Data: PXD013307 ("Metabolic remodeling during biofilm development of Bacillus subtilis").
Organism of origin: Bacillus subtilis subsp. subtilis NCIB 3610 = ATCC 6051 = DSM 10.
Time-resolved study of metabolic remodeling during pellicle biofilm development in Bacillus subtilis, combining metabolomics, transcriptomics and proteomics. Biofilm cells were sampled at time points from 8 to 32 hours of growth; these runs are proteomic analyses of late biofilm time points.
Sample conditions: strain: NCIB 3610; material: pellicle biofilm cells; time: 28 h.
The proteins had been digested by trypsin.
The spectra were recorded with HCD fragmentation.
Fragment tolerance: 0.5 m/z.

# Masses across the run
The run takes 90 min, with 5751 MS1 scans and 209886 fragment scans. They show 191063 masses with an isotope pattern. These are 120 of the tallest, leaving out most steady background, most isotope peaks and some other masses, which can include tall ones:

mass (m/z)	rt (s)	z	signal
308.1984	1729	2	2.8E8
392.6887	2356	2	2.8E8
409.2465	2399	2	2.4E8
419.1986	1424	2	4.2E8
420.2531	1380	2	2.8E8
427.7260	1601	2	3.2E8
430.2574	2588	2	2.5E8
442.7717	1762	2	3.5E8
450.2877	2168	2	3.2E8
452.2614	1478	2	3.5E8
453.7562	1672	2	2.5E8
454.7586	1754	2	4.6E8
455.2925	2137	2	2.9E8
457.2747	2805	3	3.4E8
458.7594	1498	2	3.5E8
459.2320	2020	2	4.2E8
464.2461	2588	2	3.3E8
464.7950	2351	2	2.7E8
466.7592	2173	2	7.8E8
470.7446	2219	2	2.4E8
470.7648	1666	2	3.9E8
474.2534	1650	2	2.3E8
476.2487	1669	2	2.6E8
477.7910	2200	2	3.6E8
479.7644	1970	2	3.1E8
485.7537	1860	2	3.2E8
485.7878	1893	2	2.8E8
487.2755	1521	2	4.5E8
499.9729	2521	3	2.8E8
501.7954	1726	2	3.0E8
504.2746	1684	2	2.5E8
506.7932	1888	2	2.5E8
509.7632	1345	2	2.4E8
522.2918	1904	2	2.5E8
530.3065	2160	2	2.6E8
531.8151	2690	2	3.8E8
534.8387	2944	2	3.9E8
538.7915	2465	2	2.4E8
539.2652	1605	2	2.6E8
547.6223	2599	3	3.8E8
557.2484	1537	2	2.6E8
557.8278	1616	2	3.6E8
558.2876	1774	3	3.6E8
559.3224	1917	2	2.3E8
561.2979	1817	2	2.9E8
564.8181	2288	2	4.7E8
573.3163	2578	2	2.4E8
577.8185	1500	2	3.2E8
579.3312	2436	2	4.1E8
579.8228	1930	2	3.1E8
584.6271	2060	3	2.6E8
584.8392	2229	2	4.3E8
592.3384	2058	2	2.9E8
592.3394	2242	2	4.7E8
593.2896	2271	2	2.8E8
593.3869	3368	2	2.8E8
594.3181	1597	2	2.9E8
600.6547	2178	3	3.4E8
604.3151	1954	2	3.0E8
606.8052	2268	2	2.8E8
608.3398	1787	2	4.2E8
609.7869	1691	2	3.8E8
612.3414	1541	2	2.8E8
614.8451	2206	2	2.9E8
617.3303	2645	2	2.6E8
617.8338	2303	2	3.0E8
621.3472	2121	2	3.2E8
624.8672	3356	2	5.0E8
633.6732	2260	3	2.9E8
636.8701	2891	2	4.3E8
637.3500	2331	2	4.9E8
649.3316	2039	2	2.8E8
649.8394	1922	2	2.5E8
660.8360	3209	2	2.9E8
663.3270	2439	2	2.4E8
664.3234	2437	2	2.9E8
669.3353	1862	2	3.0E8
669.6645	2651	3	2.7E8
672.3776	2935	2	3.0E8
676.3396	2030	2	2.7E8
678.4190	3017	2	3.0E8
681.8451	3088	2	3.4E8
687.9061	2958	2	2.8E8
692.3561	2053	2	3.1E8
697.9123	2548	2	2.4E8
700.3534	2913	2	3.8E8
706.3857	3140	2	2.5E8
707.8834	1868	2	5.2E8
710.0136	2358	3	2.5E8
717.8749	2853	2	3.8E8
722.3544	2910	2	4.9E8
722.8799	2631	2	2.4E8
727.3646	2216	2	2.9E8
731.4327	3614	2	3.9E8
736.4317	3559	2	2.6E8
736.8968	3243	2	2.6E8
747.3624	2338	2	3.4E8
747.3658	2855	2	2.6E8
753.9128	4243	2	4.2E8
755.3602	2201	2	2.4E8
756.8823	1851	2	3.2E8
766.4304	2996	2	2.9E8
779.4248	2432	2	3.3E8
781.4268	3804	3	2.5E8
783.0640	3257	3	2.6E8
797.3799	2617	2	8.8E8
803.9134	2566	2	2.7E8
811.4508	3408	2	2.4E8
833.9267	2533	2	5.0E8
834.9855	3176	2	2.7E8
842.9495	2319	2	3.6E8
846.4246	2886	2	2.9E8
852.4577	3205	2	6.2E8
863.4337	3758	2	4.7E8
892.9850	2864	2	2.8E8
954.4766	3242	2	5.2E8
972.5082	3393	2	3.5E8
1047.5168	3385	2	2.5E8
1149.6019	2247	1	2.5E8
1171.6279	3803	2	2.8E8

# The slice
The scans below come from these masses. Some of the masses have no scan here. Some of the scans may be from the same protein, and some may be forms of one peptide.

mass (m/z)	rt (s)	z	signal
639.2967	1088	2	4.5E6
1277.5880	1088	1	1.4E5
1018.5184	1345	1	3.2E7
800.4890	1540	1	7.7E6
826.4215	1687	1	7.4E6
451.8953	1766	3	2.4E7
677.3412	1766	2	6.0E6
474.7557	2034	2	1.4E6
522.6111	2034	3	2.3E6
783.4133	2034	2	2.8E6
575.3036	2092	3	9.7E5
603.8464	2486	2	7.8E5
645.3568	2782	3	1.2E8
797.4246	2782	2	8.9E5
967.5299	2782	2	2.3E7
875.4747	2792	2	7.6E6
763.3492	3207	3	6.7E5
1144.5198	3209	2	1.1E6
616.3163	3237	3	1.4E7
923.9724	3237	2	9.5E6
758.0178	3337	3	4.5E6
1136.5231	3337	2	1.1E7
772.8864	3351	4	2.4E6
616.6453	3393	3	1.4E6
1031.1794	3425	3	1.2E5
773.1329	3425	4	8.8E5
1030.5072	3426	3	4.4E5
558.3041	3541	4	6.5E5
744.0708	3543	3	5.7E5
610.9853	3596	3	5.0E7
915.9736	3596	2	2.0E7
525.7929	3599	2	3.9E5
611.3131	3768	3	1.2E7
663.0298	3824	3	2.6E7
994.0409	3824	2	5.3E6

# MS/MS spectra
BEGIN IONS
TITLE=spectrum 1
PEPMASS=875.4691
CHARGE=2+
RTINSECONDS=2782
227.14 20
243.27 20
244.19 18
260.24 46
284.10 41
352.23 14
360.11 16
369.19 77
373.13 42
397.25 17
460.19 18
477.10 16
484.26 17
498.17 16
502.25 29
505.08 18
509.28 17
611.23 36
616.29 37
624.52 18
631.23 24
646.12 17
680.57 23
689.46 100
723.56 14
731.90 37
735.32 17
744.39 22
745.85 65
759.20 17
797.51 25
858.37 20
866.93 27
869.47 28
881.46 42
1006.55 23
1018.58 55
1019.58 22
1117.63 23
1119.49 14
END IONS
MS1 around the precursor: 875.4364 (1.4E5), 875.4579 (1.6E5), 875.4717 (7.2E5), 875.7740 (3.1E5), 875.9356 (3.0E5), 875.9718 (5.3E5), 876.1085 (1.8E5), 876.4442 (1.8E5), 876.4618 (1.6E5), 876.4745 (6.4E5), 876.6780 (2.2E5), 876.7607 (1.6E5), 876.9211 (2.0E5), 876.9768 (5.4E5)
Rank 1: GVSNFQVHHLEELLK (prob. 99%)
Protein: Glyoxal reductase (yvgN, O32210)
Marked peaks: 260.24 y2+, 373.13 y3+, 477.10 a5+, 484.26 y4-H2O+, 502.25 y4+, 505.08 b5+, 616.29 b6-NH3+, 631.23 y5+, 689.46 b12++, 744.39 y6+, 745.85 b13++, 797.51 y13++, 869.47 b8+, 881.46 y7+, 1006.55 b9+, 1018.58 y8+, 1019.58 y8+ M+1, 1117.63 y9+, 1119.49 b10+

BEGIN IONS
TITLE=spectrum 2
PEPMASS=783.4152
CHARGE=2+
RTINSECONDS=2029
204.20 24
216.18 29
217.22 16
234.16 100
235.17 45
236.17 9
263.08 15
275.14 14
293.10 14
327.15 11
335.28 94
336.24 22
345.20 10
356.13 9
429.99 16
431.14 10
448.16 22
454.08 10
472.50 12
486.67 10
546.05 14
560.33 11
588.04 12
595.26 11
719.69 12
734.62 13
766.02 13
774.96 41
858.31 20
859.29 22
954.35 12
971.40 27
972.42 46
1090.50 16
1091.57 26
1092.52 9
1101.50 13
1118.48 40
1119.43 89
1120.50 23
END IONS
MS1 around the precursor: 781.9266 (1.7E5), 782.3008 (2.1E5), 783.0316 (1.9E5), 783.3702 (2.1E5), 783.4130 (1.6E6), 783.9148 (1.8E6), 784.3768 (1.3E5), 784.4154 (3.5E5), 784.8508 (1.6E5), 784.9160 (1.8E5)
Rank 1: ESGVAREELFITSK (prob. 90%)
Protein: Glyoxal reductase (yvgN, O32210)
Marked peaks: 234.16 y2+, 335.28 y3+, 345.20 a4+, 448.16 y4+, 595.26 y5+, 858.31 b8+, 954.35 b9-NH3+, 971.40 b9+, 1090.50 a10+, 1101.50 b10-NH3+, 1118.48 b10+

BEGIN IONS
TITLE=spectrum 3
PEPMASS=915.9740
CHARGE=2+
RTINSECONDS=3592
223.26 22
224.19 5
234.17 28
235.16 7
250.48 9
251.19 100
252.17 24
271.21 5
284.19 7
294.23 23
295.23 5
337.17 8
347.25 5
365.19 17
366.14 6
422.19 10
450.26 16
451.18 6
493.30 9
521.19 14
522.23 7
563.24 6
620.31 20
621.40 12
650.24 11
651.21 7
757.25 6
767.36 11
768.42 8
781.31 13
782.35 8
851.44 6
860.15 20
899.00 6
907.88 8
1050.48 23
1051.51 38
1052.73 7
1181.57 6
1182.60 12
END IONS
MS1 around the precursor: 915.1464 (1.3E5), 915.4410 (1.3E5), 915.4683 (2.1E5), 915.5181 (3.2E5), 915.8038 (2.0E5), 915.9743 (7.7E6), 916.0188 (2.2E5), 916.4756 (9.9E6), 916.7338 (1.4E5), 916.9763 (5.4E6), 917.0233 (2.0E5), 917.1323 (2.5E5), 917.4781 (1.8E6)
Rank 1: LHNGVEMPWFGLGVFK (prob. 99%)
Protein: Glyoxal reductase (yvgN, O32210)
Marked peaks: 223.26 a2+, 251.19 b2+, 294.23 y2+, 337.17 a3+, 347.25 b3-H2O+, 365.19 b3+, 366.14 b3+ M+1, 422.19 b4+, 450.26 y4+, 451.18 y4+ M+1, 493.30 a5+, 521.19 b5+, 563.24 y5+, 620.31 y6+, 650.24 b6+, 767.36 y7+, 781.31 b7+, 782.35 b7+ M+1, 907.88 precursor-NH3++, 1050.48 y9+, 1181.57 y10+

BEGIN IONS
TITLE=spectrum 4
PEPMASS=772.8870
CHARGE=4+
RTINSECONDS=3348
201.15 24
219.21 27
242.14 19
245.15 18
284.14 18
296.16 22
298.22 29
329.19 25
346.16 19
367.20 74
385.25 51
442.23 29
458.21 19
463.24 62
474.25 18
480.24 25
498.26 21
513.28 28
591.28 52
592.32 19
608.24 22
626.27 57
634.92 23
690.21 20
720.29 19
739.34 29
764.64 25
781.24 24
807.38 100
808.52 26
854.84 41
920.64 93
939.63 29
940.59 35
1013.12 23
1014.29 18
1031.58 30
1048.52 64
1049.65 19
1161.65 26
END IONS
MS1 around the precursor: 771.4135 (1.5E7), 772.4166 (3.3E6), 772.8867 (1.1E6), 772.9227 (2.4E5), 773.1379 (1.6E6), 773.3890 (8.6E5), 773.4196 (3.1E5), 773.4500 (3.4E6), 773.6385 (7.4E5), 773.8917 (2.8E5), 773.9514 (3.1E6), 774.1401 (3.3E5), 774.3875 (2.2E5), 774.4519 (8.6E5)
Rank 1: LHNGVEMPWFGLGVFKVENGNEATESVK (prob. 90%)
Protein: Glyoxal reductase (yvgN, O32210)
Marked peaks: 634.92 b11++, 720.29 b13++, 781.24 b7+, 854.84 y16++, 939.63 y18++, 1013.12 y19++, 1048.52 y10+, 1049.65 y10+ M+1

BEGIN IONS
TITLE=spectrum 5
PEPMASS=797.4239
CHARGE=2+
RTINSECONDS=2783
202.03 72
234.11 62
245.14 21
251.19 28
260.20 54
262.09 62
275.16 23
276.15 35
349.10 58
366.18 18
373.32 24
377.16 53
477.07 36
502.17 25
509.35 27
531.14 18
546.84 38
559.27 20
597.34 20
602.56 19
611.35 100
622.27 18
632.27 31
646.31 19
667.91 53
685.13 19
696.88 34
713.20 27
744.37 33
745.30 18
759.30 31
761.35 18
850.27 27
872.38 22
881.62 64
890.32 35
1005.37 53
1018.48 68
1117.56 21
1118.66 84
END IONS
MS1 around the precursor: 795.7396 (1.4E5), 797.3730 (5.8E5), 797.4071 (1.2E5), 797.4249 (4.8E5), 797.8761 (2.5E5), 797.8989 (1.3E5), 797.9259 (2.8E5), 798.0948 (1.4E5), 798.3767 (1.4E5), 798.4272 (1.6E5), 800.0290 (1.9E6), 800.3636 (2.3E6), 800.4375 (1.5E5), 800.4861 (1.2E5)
Against scan 1, this peptide measures about 156.09 Da lighter. Shared peaks include scan 1's y2+, y3+, y4+, y6+, y7+, y8+ and y9+. Moved by the same mass, divided by the ion's charge: that scan's b5+ to 349.10 (b3+ here), b8+ to 713.20 (b6+ here), b9+ to 850.27 (b7+ here), b12++ to 611.35 (b10++ here), b13++ to 667.91 (b11++ here).
Rank 1: SNFQVHHLEELLK (prob. 99%)
Protein: Glyoxal reductase (yvgN, O32210)
Marked peaks: 202.03 b2+, 260.20 y2+, 349.10 b3+, 373.32 y3+, 477.07 b4+, 502.17 y4+, 546.84 b9++, 559.27 b5-NH3+ or y9++, 611.35 b10++, 667.91 b11++, 696.88 y11++, 713.20 b6+, 744.37 y6+, 745.30 y6+ M+1, 850.27 b7+, 881.62 y7+, 1018.48 y8+, 1117.56 y9+

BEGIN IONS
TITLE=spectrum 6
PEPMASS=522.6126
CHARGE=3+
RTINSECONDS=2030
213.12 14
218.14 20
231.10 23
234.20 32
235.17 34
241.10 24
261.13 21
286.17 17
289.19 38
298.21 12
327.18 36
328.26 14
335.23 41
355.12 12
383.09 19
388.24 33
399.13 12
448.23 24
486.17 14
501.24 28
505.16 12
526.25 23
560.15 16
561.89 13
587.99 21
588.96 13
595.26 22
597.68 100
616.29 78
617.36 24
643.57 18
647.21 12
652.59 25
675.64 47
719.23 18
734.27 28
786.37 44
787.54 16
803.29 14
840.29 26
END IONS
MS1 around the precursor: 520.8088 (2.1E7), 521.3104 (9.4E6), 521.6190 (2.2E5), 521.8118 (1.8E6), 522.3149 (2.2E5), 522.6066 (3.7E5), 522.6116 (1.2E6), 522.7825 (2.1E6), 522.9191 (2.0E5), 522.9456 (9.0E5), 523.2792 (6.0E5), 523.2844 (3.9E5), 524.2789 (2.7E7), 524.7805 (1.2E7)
Same neutral mass as scan 2, at another charge and at about the same time. The peaks in common include that scan's y2+, y3+, y4+ and y5+.
Rank 1: ESGVAREELFITSK (prob. 99%)
Protein: Glyoxal reductase (yvgN, O32210)
Marked peaks: 234.20 y2+, 298.21 y5++, 335.23 y3+, 355.12 b4-H2O+ or y6++, 448.23 y4+, 486.17 b9++, 560.15 b10++, 561.89 y9++, 595.26 y5+, 597.68 y10++, 616.29 b11++, 647.21 y11++, 675.64 y12++, 719.23 y13++

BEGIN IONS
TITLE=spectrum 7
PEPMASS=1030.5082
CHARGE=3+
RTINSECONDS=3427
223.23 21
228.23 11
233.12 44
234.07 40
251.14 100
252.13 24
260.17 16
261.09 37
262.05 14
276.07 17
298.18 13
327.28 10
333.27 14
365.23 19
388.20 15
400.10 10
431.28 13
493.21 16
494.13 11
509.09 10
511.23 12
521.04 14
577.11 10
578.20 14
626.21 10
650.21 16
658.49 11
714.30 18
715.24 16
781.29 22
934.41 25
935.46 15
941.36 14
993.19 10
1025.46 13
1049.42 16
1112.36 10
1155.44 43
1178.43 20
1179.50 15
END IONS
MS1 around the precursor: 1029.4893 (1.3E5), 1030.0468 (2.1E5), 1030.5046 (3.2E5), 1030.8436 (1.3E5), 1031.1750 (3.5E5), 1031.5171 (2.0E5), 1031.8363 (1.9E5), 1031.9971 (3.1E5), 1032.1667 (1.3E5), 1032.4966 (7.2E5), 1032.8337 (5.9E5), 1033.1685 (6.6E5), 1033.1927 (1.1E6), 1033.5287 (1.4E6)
Against scan 3, the neutral mass is about 1258.57 Da heavier. The peaks in common include that scan's b2+, b3+, b6+ and b7+.
Rank 1: LHNGVEMPWFGLGVFKVEN(deam)GNEATESVK (prob. 80%) / LHNGVEMPWFGLGVFKVENGN(deam)EATESVK (prob. 10%)
Too few site-determining ions to place the modification firmly.
Protein: Glyoxal reductase (yvgN, O32210)
Marked peaks, taking the likeliest candidate: 233.12 b2-H2O+, 251.14 b2+, 261.09 b5++, 333.27 y3+, 365.23 b3+, 493.21 a5+, 650.21 b6+, 781.29 b7+, 934.41 y9+, 935.46 y9+ M+1, 1049.42 y10+, 1155.44 y21++, 1178.43 y11+, 1179.50 y11+ M+1

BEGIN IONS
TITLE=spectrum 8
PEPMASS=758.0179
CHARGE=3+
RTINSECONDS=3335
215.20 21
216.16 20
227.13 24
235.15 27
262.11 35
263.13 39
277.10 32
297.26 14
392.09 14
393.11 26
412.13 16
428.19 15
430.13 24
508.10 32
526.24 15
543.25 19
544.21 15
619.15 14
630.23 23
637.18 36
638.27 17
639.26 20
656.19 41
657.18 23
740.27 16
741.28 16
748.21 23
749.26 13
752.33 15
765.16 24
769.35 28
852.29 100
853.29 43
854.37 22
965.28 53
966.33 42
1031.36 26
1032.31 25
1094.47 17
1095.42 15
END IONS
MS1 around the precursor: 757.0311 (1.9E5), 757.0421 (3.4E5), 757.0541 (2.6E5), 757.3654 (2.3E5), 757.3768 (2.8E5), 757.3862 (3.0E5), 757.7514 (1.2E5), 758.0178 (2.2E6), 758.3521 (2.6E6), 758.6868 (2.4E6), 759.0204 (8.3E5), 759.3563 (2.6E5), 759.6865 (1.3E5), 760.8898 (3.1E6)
Rank 1: IIENADIFDFELSQEDMDK (prob. 99%)
Protein: Glyoxal reductase (yvgN, O32210)
Marked peaks: 227.13 b2+, 262.11 y2+, 393.11 y3+, 508.10 y4+, 619.15 y5-H2O+, 637.18 y5+, 639.26 b6-NH3+, 656.19 b6+, 657.18 b6+ M+1, 748.21 y6-NH3+, 749.26 y6-NH3+ M+1, 765.16 y6+, 769.35 b7+, 852.29 y7+, 853.29 y7+ M+1, 965.28 y8+, 1031.36 b9+, 1094.47 y9+, 1095.42 y9+ M+1

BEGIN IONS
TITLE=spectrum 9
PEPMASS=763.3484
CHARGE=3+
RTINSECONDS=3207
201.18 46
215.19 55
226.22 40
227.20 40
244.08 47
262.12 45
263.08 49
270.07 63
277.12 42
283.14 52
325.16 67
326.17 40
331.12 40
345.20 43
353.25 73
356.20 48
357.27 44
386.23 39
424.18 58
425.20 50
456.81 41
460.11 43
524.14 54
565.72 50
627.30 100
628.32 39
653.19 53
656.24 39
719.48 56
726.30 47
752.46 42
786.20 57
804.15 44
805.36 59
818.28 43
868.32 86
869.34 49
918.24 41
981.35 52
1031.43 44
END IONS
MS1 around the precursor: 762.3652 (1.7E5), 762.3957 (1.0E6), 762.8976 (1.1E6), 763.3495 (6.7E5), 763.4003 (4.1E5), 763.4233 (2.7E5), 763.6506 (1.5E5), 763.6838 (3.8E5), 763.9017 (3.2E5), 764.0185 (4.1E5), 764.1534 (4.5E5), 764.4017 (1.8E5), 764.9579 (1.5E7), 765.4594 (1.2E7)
Against scan 8, the neutral mass is about 15.99 Da heavier. The peaks in common include that scan's b2+, b6+ and y2+. Moved by the same mass: that scan's y4+ to 524.14, y5+ to 653.19, y7+ to 868.32, y8+ to 981.35.
Rank 1: IIENADIFDFELSQEDM(ox)DK (prob. 99%)
Protein: Glyoxal reductase (yvgN, O32210)
Marked peaks: 227.20 b2+, 262.12 y2+, 356.20 b3+, 524.14 y4+, 653.19 y5+, 656.24 b6+, 818.28 b14++, 868.32 y7+, 869.34 y7+ M+1, 981.35 y8+, 1031.43 b9+ or y17++

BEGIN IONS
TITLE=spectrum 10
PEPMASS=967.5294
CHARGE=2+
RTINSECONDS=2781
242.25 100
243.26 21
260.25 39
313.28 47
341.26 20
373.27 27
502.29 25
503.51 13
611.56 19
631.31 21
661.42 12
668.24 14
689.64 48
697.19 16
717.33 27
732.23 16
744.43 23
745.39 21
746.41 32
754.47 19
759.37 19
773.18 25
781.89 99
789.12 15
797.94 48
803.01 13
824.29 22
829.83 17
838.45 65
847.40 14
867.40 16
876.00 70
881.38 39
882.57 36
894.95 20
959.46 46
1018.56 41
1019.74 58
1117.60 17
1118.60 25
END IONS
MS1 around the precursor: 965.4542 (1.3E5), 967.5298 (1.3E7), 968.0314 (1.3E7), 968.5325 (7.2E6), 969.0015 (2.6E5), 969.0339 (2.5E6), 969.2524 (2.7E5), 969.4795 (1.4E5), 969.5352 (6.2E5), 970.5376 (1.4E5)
Compared with scan 1, this peptide measures about 184.12 Da heavier. Shared peaks include scan 1's y2+, y3+, y4+, y5+, y6+, y7+, y8+ and y9+. Moved by the same mass: scan 1's b5+ to 689.64 (b7+ here).
Rank 1: AIGVSNFQVHHLEELLK (prob. 99%)
Protein: Glyoxal reductase (yvgN, O32210)
Marked peaks: 242.25 b3+ or y2-H2O+, 260.25 y2+, 313.28 a4+, 341.26 b4+, 373.27 y3+, 502.29 y4+, 631.31 y5+, 661.42 a7+, 689.64 b7+, 697.19 y11++, 744.43 y6+, 881.38 y7+, 959.46 precursor-NH3++, 1018.56 y8+, 1117.60 y9+

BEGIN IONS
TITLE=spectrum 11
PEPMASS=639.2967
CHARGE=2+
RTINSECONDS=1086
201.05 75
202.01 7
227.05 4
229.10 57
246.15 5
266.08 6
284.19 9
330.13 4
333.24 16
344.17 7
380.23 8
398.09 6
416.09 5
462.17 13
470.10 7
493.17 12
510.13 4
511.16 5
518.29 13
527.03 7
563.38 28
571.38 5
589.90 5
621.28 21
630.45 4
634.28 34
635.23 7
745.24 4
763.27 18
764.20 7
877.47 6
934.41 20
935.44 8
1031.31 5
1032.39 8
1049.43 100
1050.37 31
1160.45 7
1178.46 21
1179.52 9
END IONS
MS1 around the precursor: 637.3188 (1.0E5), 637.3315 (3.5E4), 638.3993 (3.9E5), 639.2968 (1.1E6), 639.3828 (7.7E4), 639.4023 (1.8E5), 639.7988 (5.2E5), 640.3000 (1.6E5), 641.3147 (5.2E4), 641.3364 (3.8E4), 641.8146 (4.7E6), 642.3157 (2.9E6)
Rank 1: VEN(deam)GNEATESVK (prob. 99%)
Protein: Glyoxal reductase (yvgN, O32210)
Marked peaks: 201.05 a2+, 229.10 b2+, 246.15 y2+, 333.24 y3+, 344.17 b3+, 462.17 y4+, 563.38 y5+, 589.90 y11++, 630.45 precursor-H2O++, 634.28 y6+, 635.23 y6+ M+1, 745.24 y7-H2O+, 763.27 y7+, 764.20 y7+ M+1, 877.47 y8+, 934.41 y9+, 935.44 y9+ M+1, 1049.43 y10+, 1050.37 y10+ M+1, 1160.45 y11-H2O+, 1178.46 y11+, 1179.52 y11+ M+1

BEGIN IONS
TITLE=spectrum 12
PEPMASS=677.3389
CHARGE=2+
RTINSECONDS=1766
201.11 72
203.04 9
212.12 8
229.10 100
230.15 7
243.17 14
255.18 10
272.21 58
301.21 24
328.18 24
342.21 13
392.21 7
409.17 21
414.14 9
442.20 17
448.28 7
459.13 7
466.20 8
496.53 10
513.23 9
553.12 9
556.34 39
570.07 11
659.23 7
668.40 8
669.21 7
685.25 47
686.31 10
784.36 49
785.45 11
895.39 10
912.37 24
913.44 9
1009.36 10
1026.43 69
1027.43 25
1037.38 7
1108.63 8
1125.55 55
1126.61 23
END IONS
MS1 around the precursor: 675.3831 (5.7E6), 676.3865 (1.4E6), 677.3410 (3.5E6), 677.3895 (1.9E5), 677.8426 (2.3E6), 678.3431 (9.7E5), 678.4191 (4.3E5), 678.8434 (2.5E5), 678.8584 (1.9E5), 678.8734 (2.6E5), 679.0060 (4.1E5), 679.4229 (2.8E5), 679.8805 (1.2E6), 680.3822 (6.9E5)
Rank 1: PMVNQVEFHPR (prob. 99%)
Protein: Glyoxal reductase (yvgN, O32210)
Marked peaks: 201.11 a2+, 212.12 b2-NH3+, 229.10 b2+, 255.18 y2-NH3+, 272.21 y2+, 328.18 b3+, 392.21 y3-NH3+, 409.17 y3+, 414.14 a4+, 442.20 b4+, 553.12 b5-NH3+, 556.34 y4+, 685.25 y5+, 686.31 y5+ M+1, 784.36 y6+, 785.45 y6+ M+1, 895.39 y7-NH3+, 912.37 y7+, 913.44 y7+ M+1, 1009.36 y8-NH3+, 1026.43 y8+, 1027.43 y8+ M+1, 1125.55 y9+, 1126.61 y9+ M+1

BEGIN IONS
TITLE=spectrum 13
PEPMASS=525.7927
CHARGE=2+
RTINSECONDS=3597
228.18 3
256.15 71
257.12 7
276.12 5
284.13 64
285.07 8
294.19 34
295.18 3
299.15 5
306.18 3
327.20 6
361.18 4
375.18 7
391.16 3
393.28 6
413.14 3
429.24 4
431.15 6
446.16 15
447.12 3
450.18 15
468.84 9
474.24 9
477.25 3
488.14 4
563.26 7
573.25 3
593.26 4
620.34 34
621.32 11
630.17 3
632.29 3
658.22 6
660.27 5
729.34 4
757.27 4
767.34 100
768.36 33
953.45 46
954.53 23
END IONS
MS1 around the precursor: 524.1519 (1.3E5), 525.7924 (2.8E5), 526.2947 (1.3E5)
Compared with scan 3, the neutral mass is about 780.36 Da lighter. The peaks in common include scan 3's y2+, y4+, y5+, y6+ and y7+.
Rank 1: PWFGLGVFK (prob. 99%)
Protein: Glyoxal reductase (yvgN, O32210)
Marked peaks: 256.15 a2+, 276.12 y2-H2O+, 284.13 b2+, 294.19 y2+, 375.18 y3-H2O+, 393.28 y3+, 413.14 b3-H2O+, 431.15 b3+, 450.18 y4+, 477.25 y8++, 488.14 b4+, 563.26 y5+, 573.25 a5+, 620.34 y6+, 621.32 y6+ M+1, 658.22 b6+, 729.34 a7+, 757.27 b7+, 767.34 y7+, 768.36 y7+ M+1, 953.45 y8+, 954.53 y8+ M+1

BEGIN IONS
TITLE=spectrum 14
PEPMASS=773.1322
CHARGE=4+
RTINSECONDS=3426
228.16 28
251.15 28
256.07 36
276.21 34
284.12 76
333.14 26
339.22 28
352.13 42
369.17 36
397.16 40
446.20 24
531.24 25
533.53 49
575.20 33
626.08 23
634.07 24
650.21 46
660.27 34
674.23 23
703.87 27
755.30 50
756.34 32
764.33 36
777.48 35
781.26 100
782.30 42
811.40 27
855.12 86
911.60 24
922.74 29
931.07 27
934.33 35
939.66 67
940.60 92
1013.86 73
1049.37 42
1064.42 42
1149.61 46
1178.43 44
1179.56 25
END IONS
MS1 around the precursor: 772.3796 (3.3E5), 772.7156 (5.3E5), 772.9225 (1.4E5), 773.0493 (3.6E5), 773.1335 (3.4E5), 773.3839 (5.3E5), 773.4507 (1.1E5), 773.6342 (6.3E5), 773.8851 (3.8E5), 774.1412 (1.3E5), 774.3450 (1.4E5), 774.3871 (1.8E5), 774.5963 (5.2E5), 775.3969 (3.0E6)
Compared with scan 4, the neutral mass is about 0.98 Da heavier. Shared peaks include scan 4's b7+, y16++ and y18++.
Rank 1: LHNGVEMPWFGLGVFKVEN(deam)GNEATESVK (prob. 85%)
Protein: Glyoxal reductase (yvgN, O32210)
Marked peaks: 228.16 y2-H2O+, 251.15 b2+, 333.14 y3+, 650.21 b6+, 781.26 b7+, 782.30 b7+ M+1, 855.12 y16++, 911.60 y17++, 931.07 y18-H2O++, 934.33 y9+, 939.66 y18++, 1013.86 y19++, 1049.37 y10+, 1064.42 b9+, 1178.43 y11+, 1179.56 y11+ M+1

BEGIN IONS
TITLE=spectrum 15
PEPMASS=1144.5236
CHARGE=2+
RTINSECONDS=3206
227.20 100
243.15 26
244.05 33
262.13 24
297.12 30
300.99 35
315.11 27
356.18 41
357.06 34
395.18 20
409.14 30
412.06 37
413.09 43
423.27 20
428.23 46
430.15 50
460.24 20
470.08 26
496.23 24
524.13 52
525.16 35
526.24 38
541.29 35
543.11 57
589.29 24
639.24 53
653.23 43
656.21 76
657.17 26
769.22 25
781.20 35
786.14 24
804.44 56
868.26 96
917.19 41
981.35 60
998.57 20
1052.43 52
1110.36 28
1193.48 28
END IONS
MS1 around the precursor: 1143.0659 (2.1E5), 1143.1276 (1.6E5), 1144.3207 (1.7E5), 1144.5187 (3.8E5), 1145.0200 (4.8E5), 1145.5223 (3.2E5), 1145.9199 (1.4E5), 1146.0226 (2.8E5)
Same neutral mass as scan 9, at another charge and at about the same time. Recurring here: that scan's b2+, b3+, b6+, y2+, y4+, y5+, y7+ and y8+.
Rank 1: IIENADIFDFELSQEDM(ox)DK (prob. 99%)
Protein: Glyoxal reductase (yvgN, O32210)
Marked peaks: 227.20 b2+, 262.13 y2+, 356.18 b3+, 409.14 y3+, 470.08 b4+, 524.13 y4+, 541.29 b5+, 639.24 b6-NH3+, 653.23 y5+, 656.21 b6+, 657.17 b6+ M+1, 769.22 b7+, 781.20 y6+, 868.26 y7+, 981.35 y8+, 1110.36 y9+

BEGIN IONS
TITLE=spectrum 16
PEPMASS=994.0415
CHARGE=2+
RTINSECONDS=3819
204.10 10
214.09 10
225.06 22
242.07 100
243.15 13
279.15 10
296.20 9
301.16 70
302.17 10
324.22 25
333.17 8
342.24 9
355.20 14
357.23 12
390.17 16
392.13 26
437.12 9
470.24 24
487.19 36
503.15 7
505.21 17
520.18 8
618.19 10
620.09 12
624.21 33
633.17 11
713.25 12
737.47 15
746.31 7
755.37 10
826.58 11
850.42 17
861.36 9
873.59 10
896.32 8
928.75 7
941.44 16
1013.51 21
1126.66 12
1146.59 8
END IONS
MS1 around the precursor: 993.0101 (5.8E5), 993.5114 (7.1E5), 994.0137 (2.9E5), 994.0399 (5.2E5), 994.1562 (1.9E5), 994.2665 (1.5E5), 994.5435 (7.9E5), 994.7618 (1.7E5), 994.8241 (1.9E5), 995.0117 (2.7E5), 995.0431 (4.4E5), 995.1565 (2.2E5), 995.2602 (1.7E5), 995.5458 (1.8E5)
Rank 1: LQLDYLDLYLIHWPGK (prob. 99%)
Protein: Glyoxal reductase (yvgN, O32210)
Marked peaks: 204.10 y2+, 214.09 a2+, 225.06 b2-NH3+, 242.07 b2+, 301.16 y3+, 355.20 b3+, 470.24 b4+, 487.19 y4+, 624.21 y5+, 633.17 b5+, 737.47 y6+, 746.31 b6+, 850.42 y7+, 861.36 b7+, 873.59 y14++, 1013.51 y8+, 1126.66 y9+

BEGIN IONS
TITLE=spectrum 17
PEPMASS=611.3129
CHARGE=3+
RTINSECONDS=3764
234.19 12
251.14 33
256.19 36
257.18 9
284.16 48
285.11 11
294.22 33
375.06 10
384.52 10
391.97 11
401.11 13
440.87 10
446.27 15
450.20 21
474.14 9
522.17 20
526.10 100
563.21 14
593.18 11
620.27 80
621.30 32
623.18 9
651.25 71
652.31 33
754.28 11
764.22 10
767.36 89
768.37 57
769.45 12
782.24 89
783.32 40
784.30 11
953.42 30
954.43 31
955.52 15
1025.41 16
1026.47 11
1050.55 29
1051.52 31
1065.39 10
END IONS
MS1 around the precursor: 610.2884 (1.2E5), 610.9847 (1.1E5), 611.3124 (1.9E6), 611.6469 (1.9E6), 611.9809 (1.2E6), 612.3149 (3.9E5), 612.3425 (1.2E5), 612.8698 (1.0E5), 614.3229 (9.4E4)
Relative to scan 3, the neutral mass is about 0.98 Da heavier. Shared peaks include that scan's b2+, y2+, y4+, y5+, y6+, y7+ and y9+.
Rank 1: LHN(deam)GVEMPWFGLGVFK (prob. 95%)
Protein: Glyoxal reductase (yvgN, O32210)
Marked peaks: 251.14 b2+, 294.22 y2+, 450.20 y4+, 522.17 b5+, 526.10 y9++, 563.21 y5+, 620.27 y6+, 621.30 y6+ M+1, 651.25 b6+, 652.31 b6+ M+1, 754.28 a7+, 764.22 b7-H2O+, 767.36 y7+, 768.37 y7+ M+1, 782.24 b7+, 783.32 b7+ M+1, 953.42 y8+, 1050.55 y9+, 1065.39 b9+

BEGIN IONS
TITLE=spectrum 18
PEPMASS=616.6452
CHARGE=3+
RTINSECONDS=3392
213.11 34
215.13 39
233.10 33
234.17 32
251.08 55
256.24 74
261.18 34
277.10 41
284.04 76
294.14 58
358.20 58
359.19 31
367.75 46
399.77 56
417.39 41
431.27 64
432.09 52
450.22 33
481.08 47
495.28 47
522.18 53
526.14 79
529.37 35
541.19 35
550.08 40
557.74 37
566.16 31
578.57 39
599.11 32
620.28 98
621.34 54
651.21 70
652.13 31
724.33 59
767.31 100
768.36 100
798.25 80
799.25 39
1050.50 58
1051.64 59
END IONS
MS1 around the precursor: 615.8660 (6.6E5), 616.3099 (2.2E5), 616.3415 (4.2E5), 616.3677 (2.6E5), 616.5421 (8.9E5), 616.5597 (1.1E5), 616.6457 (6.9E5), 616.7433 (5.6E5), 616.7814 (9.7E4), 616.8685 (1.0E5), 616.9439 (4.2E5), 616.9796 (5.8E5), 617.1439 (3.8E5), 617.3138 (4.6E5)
Relative to scan 17, this peptide measures about 16.00 Da heavier. Recurring here: scan 17's b5+, b6+, y2+, y4+, y6+, y7+, y9+ and y9++. Shifted by that mass: that scan's b7+ to 798.25.
Rank 1: LHN(deam)GVEM(ox)PWFGLGVFK (prob. 95%)
Protein: Glyoxal reductase (yvgN, O32210)
Marked peaks: 233.10 b2-H2O+, 251.08 b2+, 294.14 y2+, 399.77 b7++, 450.22 y4+, 522.18 b5+, 526.14 y9++, 541.19 b9++, 599.11 y10++, 620.28 y6+, 651.21 b6+, 652.13 b6+ M+1, 767.31 y7+, 798.25 b7+, 799.25 b7+ M+1, 1050.50 y9+

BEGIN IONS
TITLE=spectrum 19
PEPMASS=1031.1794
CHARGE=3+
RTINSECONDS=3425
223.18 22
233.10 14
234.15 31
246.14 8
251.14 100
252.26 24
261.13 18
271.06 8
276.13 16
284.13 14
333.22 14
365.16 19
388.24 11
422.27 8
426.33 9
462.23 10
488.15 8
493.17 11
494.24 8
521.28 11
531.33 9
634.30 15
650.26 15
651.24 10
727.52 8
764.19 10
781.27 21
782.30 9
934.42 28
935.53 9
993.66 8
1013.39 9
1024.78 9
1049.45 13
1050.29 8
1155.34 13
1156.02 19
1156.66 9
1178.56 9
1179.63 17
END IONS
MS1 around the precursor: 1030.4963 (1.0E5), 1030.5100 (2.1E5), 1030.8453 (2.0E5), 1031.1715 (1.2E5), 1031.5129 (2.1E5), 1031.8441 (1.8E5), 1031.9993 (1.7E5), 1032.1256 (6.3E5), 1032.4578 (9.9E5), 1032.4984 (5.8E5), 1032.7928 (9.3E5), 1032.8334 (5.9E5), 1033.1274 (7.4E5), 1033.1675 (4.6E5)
Rank 1: LHNGVEMPWFGLGVFKVEN(deam)GNEATESVK via the M+2 peak (prob. 85%)
Protein: Glyoxal reductase (yvgN, O32210)
Marked peaks: 223.18 a2+, 233.10 b2-H2O+, 246.14 y2+, 251.14 b2+, 261.13 b5++, 333.22 y3+, 365.16 b3+, 422.27 b4+, 462.23 y4+, 521.28 b5+, 634.30 y6+, 650.26 b6+, 781.27 b7+, 782.30 b7+ M+1, 934.42 y9+, 935.53 y9+ M+1, 1013.39 y19++, 1024.78 precursor-H2O+++, 1049.45 y10+, 1050.29 y10+ M+1, 1155.34 y21++ or b21-H2O++, 1178.56 y11+

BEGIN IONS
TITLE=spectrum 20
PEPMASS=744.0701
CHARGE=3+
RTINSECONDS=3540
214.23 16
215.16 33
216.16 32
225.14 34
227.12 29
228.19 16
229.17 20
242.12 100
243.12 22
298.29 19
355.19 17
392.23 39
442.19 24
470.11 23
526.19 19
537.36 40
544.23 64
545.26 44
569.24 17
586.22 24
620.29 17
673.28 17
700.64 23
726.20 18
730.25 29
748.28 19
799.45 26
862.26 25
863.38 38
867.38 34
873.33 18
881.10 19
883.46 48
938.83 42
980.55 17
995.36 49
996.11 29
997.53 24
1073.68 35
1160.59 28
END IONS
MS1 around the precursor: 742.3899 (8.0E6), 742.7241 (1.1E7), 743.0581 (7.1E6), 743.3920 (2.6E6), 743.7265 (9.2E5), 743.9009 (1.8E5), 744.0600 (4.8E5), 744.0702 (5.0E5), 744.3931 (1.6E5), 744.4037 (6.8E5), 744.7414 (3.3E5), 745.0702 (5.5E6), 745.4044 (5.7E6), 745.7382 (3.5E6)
Compared with scan 16, this peptide measures about 243.12 Da heavier. Recurring here: that scan's b2+, b3+ and b4+. Moved by the same mass, divided by the ion's charge: scan 16's y3+ to 544.23 (y5+ here), y4+ to 730.25 (y6+ here), y5+ to 867.38 (y7+ here), y6+ to 980.55 (y8+ here), y14++ to 995.36 (y16++ here).
Rank 1: LQLDYLDLYLIHWPGKDK (prob. 90%)
Protein: Glyoxal reductase (yvgN, O32210)
Marked peaks: 242.12 b2+, 355.19 b3+, 442.19 a4+, 470.11 b4+, 526.19 y5-H2O+, 544.23 y5+, 569.24 b9++, 673.28 b11-H2O++, 730.25 y6+, 799.45 y13++, 867.38 y7+, 881.10 y14++, 883.46 b14-H2O++, 938.83 y15++, 980.55 y8+, 995.36 y16++

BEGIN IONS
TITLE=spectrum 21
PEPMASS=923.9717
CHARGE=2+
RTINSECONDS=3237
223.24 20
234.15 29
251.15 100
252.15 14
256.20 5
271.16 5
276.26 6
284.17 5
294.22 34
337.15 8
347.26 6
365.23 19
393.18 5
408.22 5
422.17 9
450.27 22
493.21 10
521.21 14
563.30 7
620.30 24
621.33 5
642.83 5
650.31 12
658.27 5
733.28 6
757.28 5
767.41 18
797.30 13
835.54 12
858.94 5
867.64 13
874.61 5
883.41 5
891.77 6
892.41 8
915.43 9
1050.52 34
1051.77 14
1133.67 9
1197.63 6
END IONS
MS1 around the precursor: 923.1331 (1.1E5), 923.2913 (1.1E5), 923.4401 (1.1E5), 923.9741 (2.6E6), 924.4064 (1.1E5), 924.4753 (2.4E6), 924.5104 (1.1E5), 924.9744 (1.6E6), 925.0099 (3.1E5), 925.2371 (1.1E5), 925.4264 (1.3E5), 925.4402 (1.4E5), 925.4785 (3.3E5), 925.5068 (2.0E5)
Relative to scan 18, the neutral mass is about 0.98 Da lighter. The peaks in common include that scan's b2+, y2+, y4+, y6+, y7+ and y9+.
Rank 1: LHNGVEM(ox)PWFGLGVFK (prob. 99%)
Protein: Glyoxal reductase (yvgN, O32210)
Marked peaks: 223.24 a2+, 251.15 b2+, 276.26 y2-H2O+, 294.22 y2+, 337.15 a3+, 347.26 b3-H2O+, 365.23 b3+, 393.18 y3+, 422.17 b4+, 450.27 y4+, 493.21 a5+, 521.21 b5+, 563.30 y5+, 620.30 y6+, 621.33 y6+ M+1, 642.83 b11++, 650.31 b6+, 767.41 y7+, 797.30 b7+, 867.64 y15++, 1050.52 y9+, 1197.63 y10+

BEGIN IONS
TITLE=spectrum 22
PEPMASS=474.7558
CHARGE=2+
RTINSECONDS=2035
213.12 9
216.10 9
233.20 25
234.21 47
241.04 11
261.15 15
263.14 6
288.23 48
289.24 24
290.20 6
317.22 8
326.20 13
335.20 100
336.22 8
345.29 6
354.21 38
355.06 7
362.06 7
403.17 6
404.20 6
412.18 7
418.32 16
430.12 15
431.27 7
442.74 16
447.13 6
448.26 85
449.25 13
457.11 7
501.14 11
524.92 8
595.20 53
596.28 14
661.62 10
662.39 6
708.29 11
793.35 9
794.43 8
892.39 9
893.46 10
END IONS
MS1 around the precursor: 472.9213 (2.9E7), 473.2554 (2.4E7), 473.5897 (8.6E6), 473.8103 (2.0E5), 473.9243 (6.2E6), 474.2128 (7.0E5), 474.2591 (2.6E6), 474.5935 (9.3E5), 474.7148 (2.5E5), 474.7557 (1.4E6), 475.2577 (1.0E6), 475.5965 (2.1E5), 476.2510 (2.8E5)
Rank 1: EE(-h2o)LFITSK (prob. 45%) / E(-h2o)ELFITSK (prob. 45%)
Too few site-determining ions to place the modification firmly.
Protein: Glyoxal reductase (yvgN, O32210)
Marked peaks, taking the likeliest candidate: 213.12 a2+, 234.21 y2+, 241.04 b2+, 317.22 y3-H2O+, 326.20 a3+, 335.20 y3+, 354.21 b3+, 355.06 b3+ M+1, 448.26 y4+, 449.25 y4+ M+1, 501.14 b4+, 595.20 y5+, 708.29 y6+

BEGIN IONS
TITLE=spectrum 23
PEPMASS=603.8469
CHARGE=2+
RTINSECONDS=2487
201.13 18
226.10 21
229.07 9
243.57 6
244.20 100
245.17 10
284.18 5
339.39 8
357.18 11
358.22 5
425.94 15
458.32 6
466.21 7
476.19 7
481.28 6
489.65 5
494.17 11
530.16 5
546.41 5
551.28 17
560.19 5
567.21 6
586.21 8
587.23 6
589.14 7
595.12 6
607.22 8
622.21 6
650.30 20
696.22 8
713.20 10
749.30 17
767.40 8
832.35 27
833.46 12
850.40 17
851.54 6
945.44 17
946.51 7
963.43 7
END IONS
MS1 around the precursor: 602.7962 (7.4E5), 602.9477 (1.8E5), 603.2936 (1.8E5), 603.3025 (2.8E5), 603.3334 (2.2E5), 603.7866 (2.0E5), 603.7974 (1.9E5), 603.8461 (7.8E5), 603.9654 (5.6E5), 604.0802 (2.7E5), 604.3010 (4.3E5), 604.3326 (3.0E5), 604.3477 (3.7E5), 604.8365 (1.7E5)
Rank 1: DLQHGVVTIPK (prob. 99%)
Protein: Glyoxal reductase (yvgN, O32210)
Marked peaks: 201.13 a2+, 226.10 y2-H2O+, 229.07 b2+, 244.20 y2+, 357.18 y3+ or b3+, 425.94 y8++ or b8++, 458.32 y4+, 466.21 a4+, 476.19 b4-H2O+, 489.65 y9++, 494.17 b4+, 546.41 y10++, 551.28 b5+, 622.21 a6+, 650.30 b6+, 749.30 b7+, 832.35 b8-H2O+, 850.40 b8+ or y8+, 945.44 b9-H2O+, 963.43 b9+

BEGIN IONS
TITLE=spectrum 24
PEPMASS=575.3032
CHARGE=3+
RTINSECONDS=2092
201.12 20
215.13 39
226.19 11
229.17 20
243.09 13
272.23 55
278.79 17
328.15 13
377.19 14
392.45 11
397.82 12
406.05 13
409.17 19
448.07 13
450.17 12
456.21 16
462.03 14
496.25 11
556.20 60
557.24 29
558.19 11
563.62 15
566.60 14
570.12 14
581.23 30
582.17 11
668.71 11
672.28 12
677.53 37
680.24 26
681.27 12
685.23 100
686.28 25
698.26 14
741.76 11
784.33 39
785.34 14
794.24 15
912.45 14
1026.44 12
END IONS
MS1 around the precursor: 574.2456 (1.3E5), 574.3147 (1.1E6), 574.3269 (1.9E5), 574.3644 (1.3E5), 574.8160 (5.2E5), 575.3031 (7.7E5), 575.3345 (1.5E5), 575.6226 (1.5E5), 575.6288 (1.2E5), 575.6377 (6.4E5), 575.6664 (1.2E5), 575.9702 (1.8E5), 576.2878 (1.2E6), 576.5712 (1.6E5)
Relative to scan 12, this peptide measures about 370.22 Da heavier. Shared peaks include that scan's y2+, y3+, y4+, y5+, y6+, y7+ and y8+. Shifted by that mass: scan 12's b3+ to 698.26 (b6+ here).
Rank 1: EIKPMVNQVEFHPR (prob. 99%)
Protein: Glyoxal reductase (yvgN, O32210)
Marked peaks: 215.13 a2+, 243.09 b2+, 272.23 y2+, 278.79 y4++, 397.82 b7-H2O++, 409.17 y3+, 450.17 b4-H2O+, 556.20 y4+, 557.24 y4+ M+1, 563.62 y9++, 581.23 b5-H2O+, 582.17 b5-H2O+ M+1, 677.53 y11++, 680.24 b6-H2O+, 685.23 y5+, 686.28 y5+ M+1, 698.26 b6+, 741.76 y12++, 784.33 y6+, 785.34 y6+ M+1, 912.45 y7+, 1026.44 y8+

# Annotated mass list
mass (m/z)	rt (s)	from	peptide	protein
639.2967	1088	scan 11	VEN(deam)GNEATESVK	yvgN
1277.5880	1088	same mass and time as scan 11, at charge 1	VEN(deam)GNEATESVK	yvgN
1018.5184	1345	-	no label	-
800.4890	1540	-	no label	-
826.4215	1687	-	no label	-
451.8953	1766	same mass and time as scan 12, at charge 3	PMVNQVEFHPR	yvgN
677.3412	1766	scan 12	PMVNQVEFHPR	yvgN
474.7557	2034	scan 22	EE(-h2o)LFITSK (site uncertain)	yvgN
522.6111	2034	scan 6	ESGVAREELFITSK	yvgN
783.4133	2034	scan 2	ESGVAREELFITSK	yvgN
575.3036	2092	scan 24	EIKPMVNQVEFHPR	yvgN
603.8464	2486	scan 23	DLQHGVVTIPK	yvgN
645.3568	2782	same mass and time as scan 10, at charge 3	AIGVSNFQVHHLEELLK	yvgN
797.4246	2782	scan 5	SNFQVHHLEELLK	yvgN
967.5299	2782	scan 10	AIGVSNFQVHHLEELLK	yvgN
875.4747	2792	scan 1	GVSNFQVHHLEELLK	yvgN
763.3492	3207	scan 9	IIENADIFDFELSQEDM(ox)DK	yvgN
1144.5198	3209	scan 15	IIENADIFDFELSQEDM(ox)DK	yvgN
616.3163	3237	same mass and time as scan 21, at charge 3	LHNGVEM(ox)PWFGLGVFK	yvgN
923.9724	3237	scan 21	LHNGVEM(ox)PWFGLGVFK	yvgN
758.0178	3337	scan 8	IIENADIFDFELSQEDMDK	yvgN
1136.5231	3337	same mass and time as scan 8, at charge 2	IIENADIFDFELSQEDMDK	yvgN
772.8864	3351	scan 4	LHNGVEMPWFGLGVFKVENGNEATESVK	yvgN
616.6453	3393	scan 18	LHN(deam)GVEM(ox)PWFGLGVFK	yvgN
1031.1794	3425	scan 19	LHNGVEMPWFGLGVFKVEN(deam)GNEATESVK via the M+2 peak	yvgN
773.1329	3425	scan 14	LHNGVEMPWFGLGVFKVEN(deam)GNEATESVK	yvgN
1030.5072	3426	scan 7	LHNGVEMPWFGLGVFKVEN(deam)GNEATESVK (site uncertain)	yvgN
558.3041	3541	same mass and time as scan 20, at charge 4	LQLDYLDLYLIHWPGKDK	yvgN
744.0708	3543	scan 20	LQLDYLDLYLIHWPGKDK	yvgN
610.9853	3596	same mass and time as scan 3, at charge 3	LHNGVEMPWFGLGVFK	yvgN
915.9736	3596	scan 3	LHNGVEMPWFGLGVFK	yvgN
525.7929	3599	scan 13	PWFGLGVFK	yvgN
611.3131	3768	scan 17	LHN(deam)GVEMPWFGLGVFK	yvgN
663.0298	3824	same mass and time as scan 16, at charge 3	LQLDYLDLYLIHWPGK	yvgN
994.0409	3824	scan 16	LQLDYLDLYLIHWPGK	yvgN

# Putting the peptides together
- Scans 1, 2, 3, 4, 5, 6, 7, 8, 9, 10, 11, 12, 13, 14, 15, 16, 17, 18, 19, 20, 21, 22, 23 and 24: 15 peptides of Glyoxal reductase (yvgN, O32210). These scans cover residues 11-38, 66-79, 101-118, 137-153, 156-169, 222-232 and 239-257 of its 276 residues.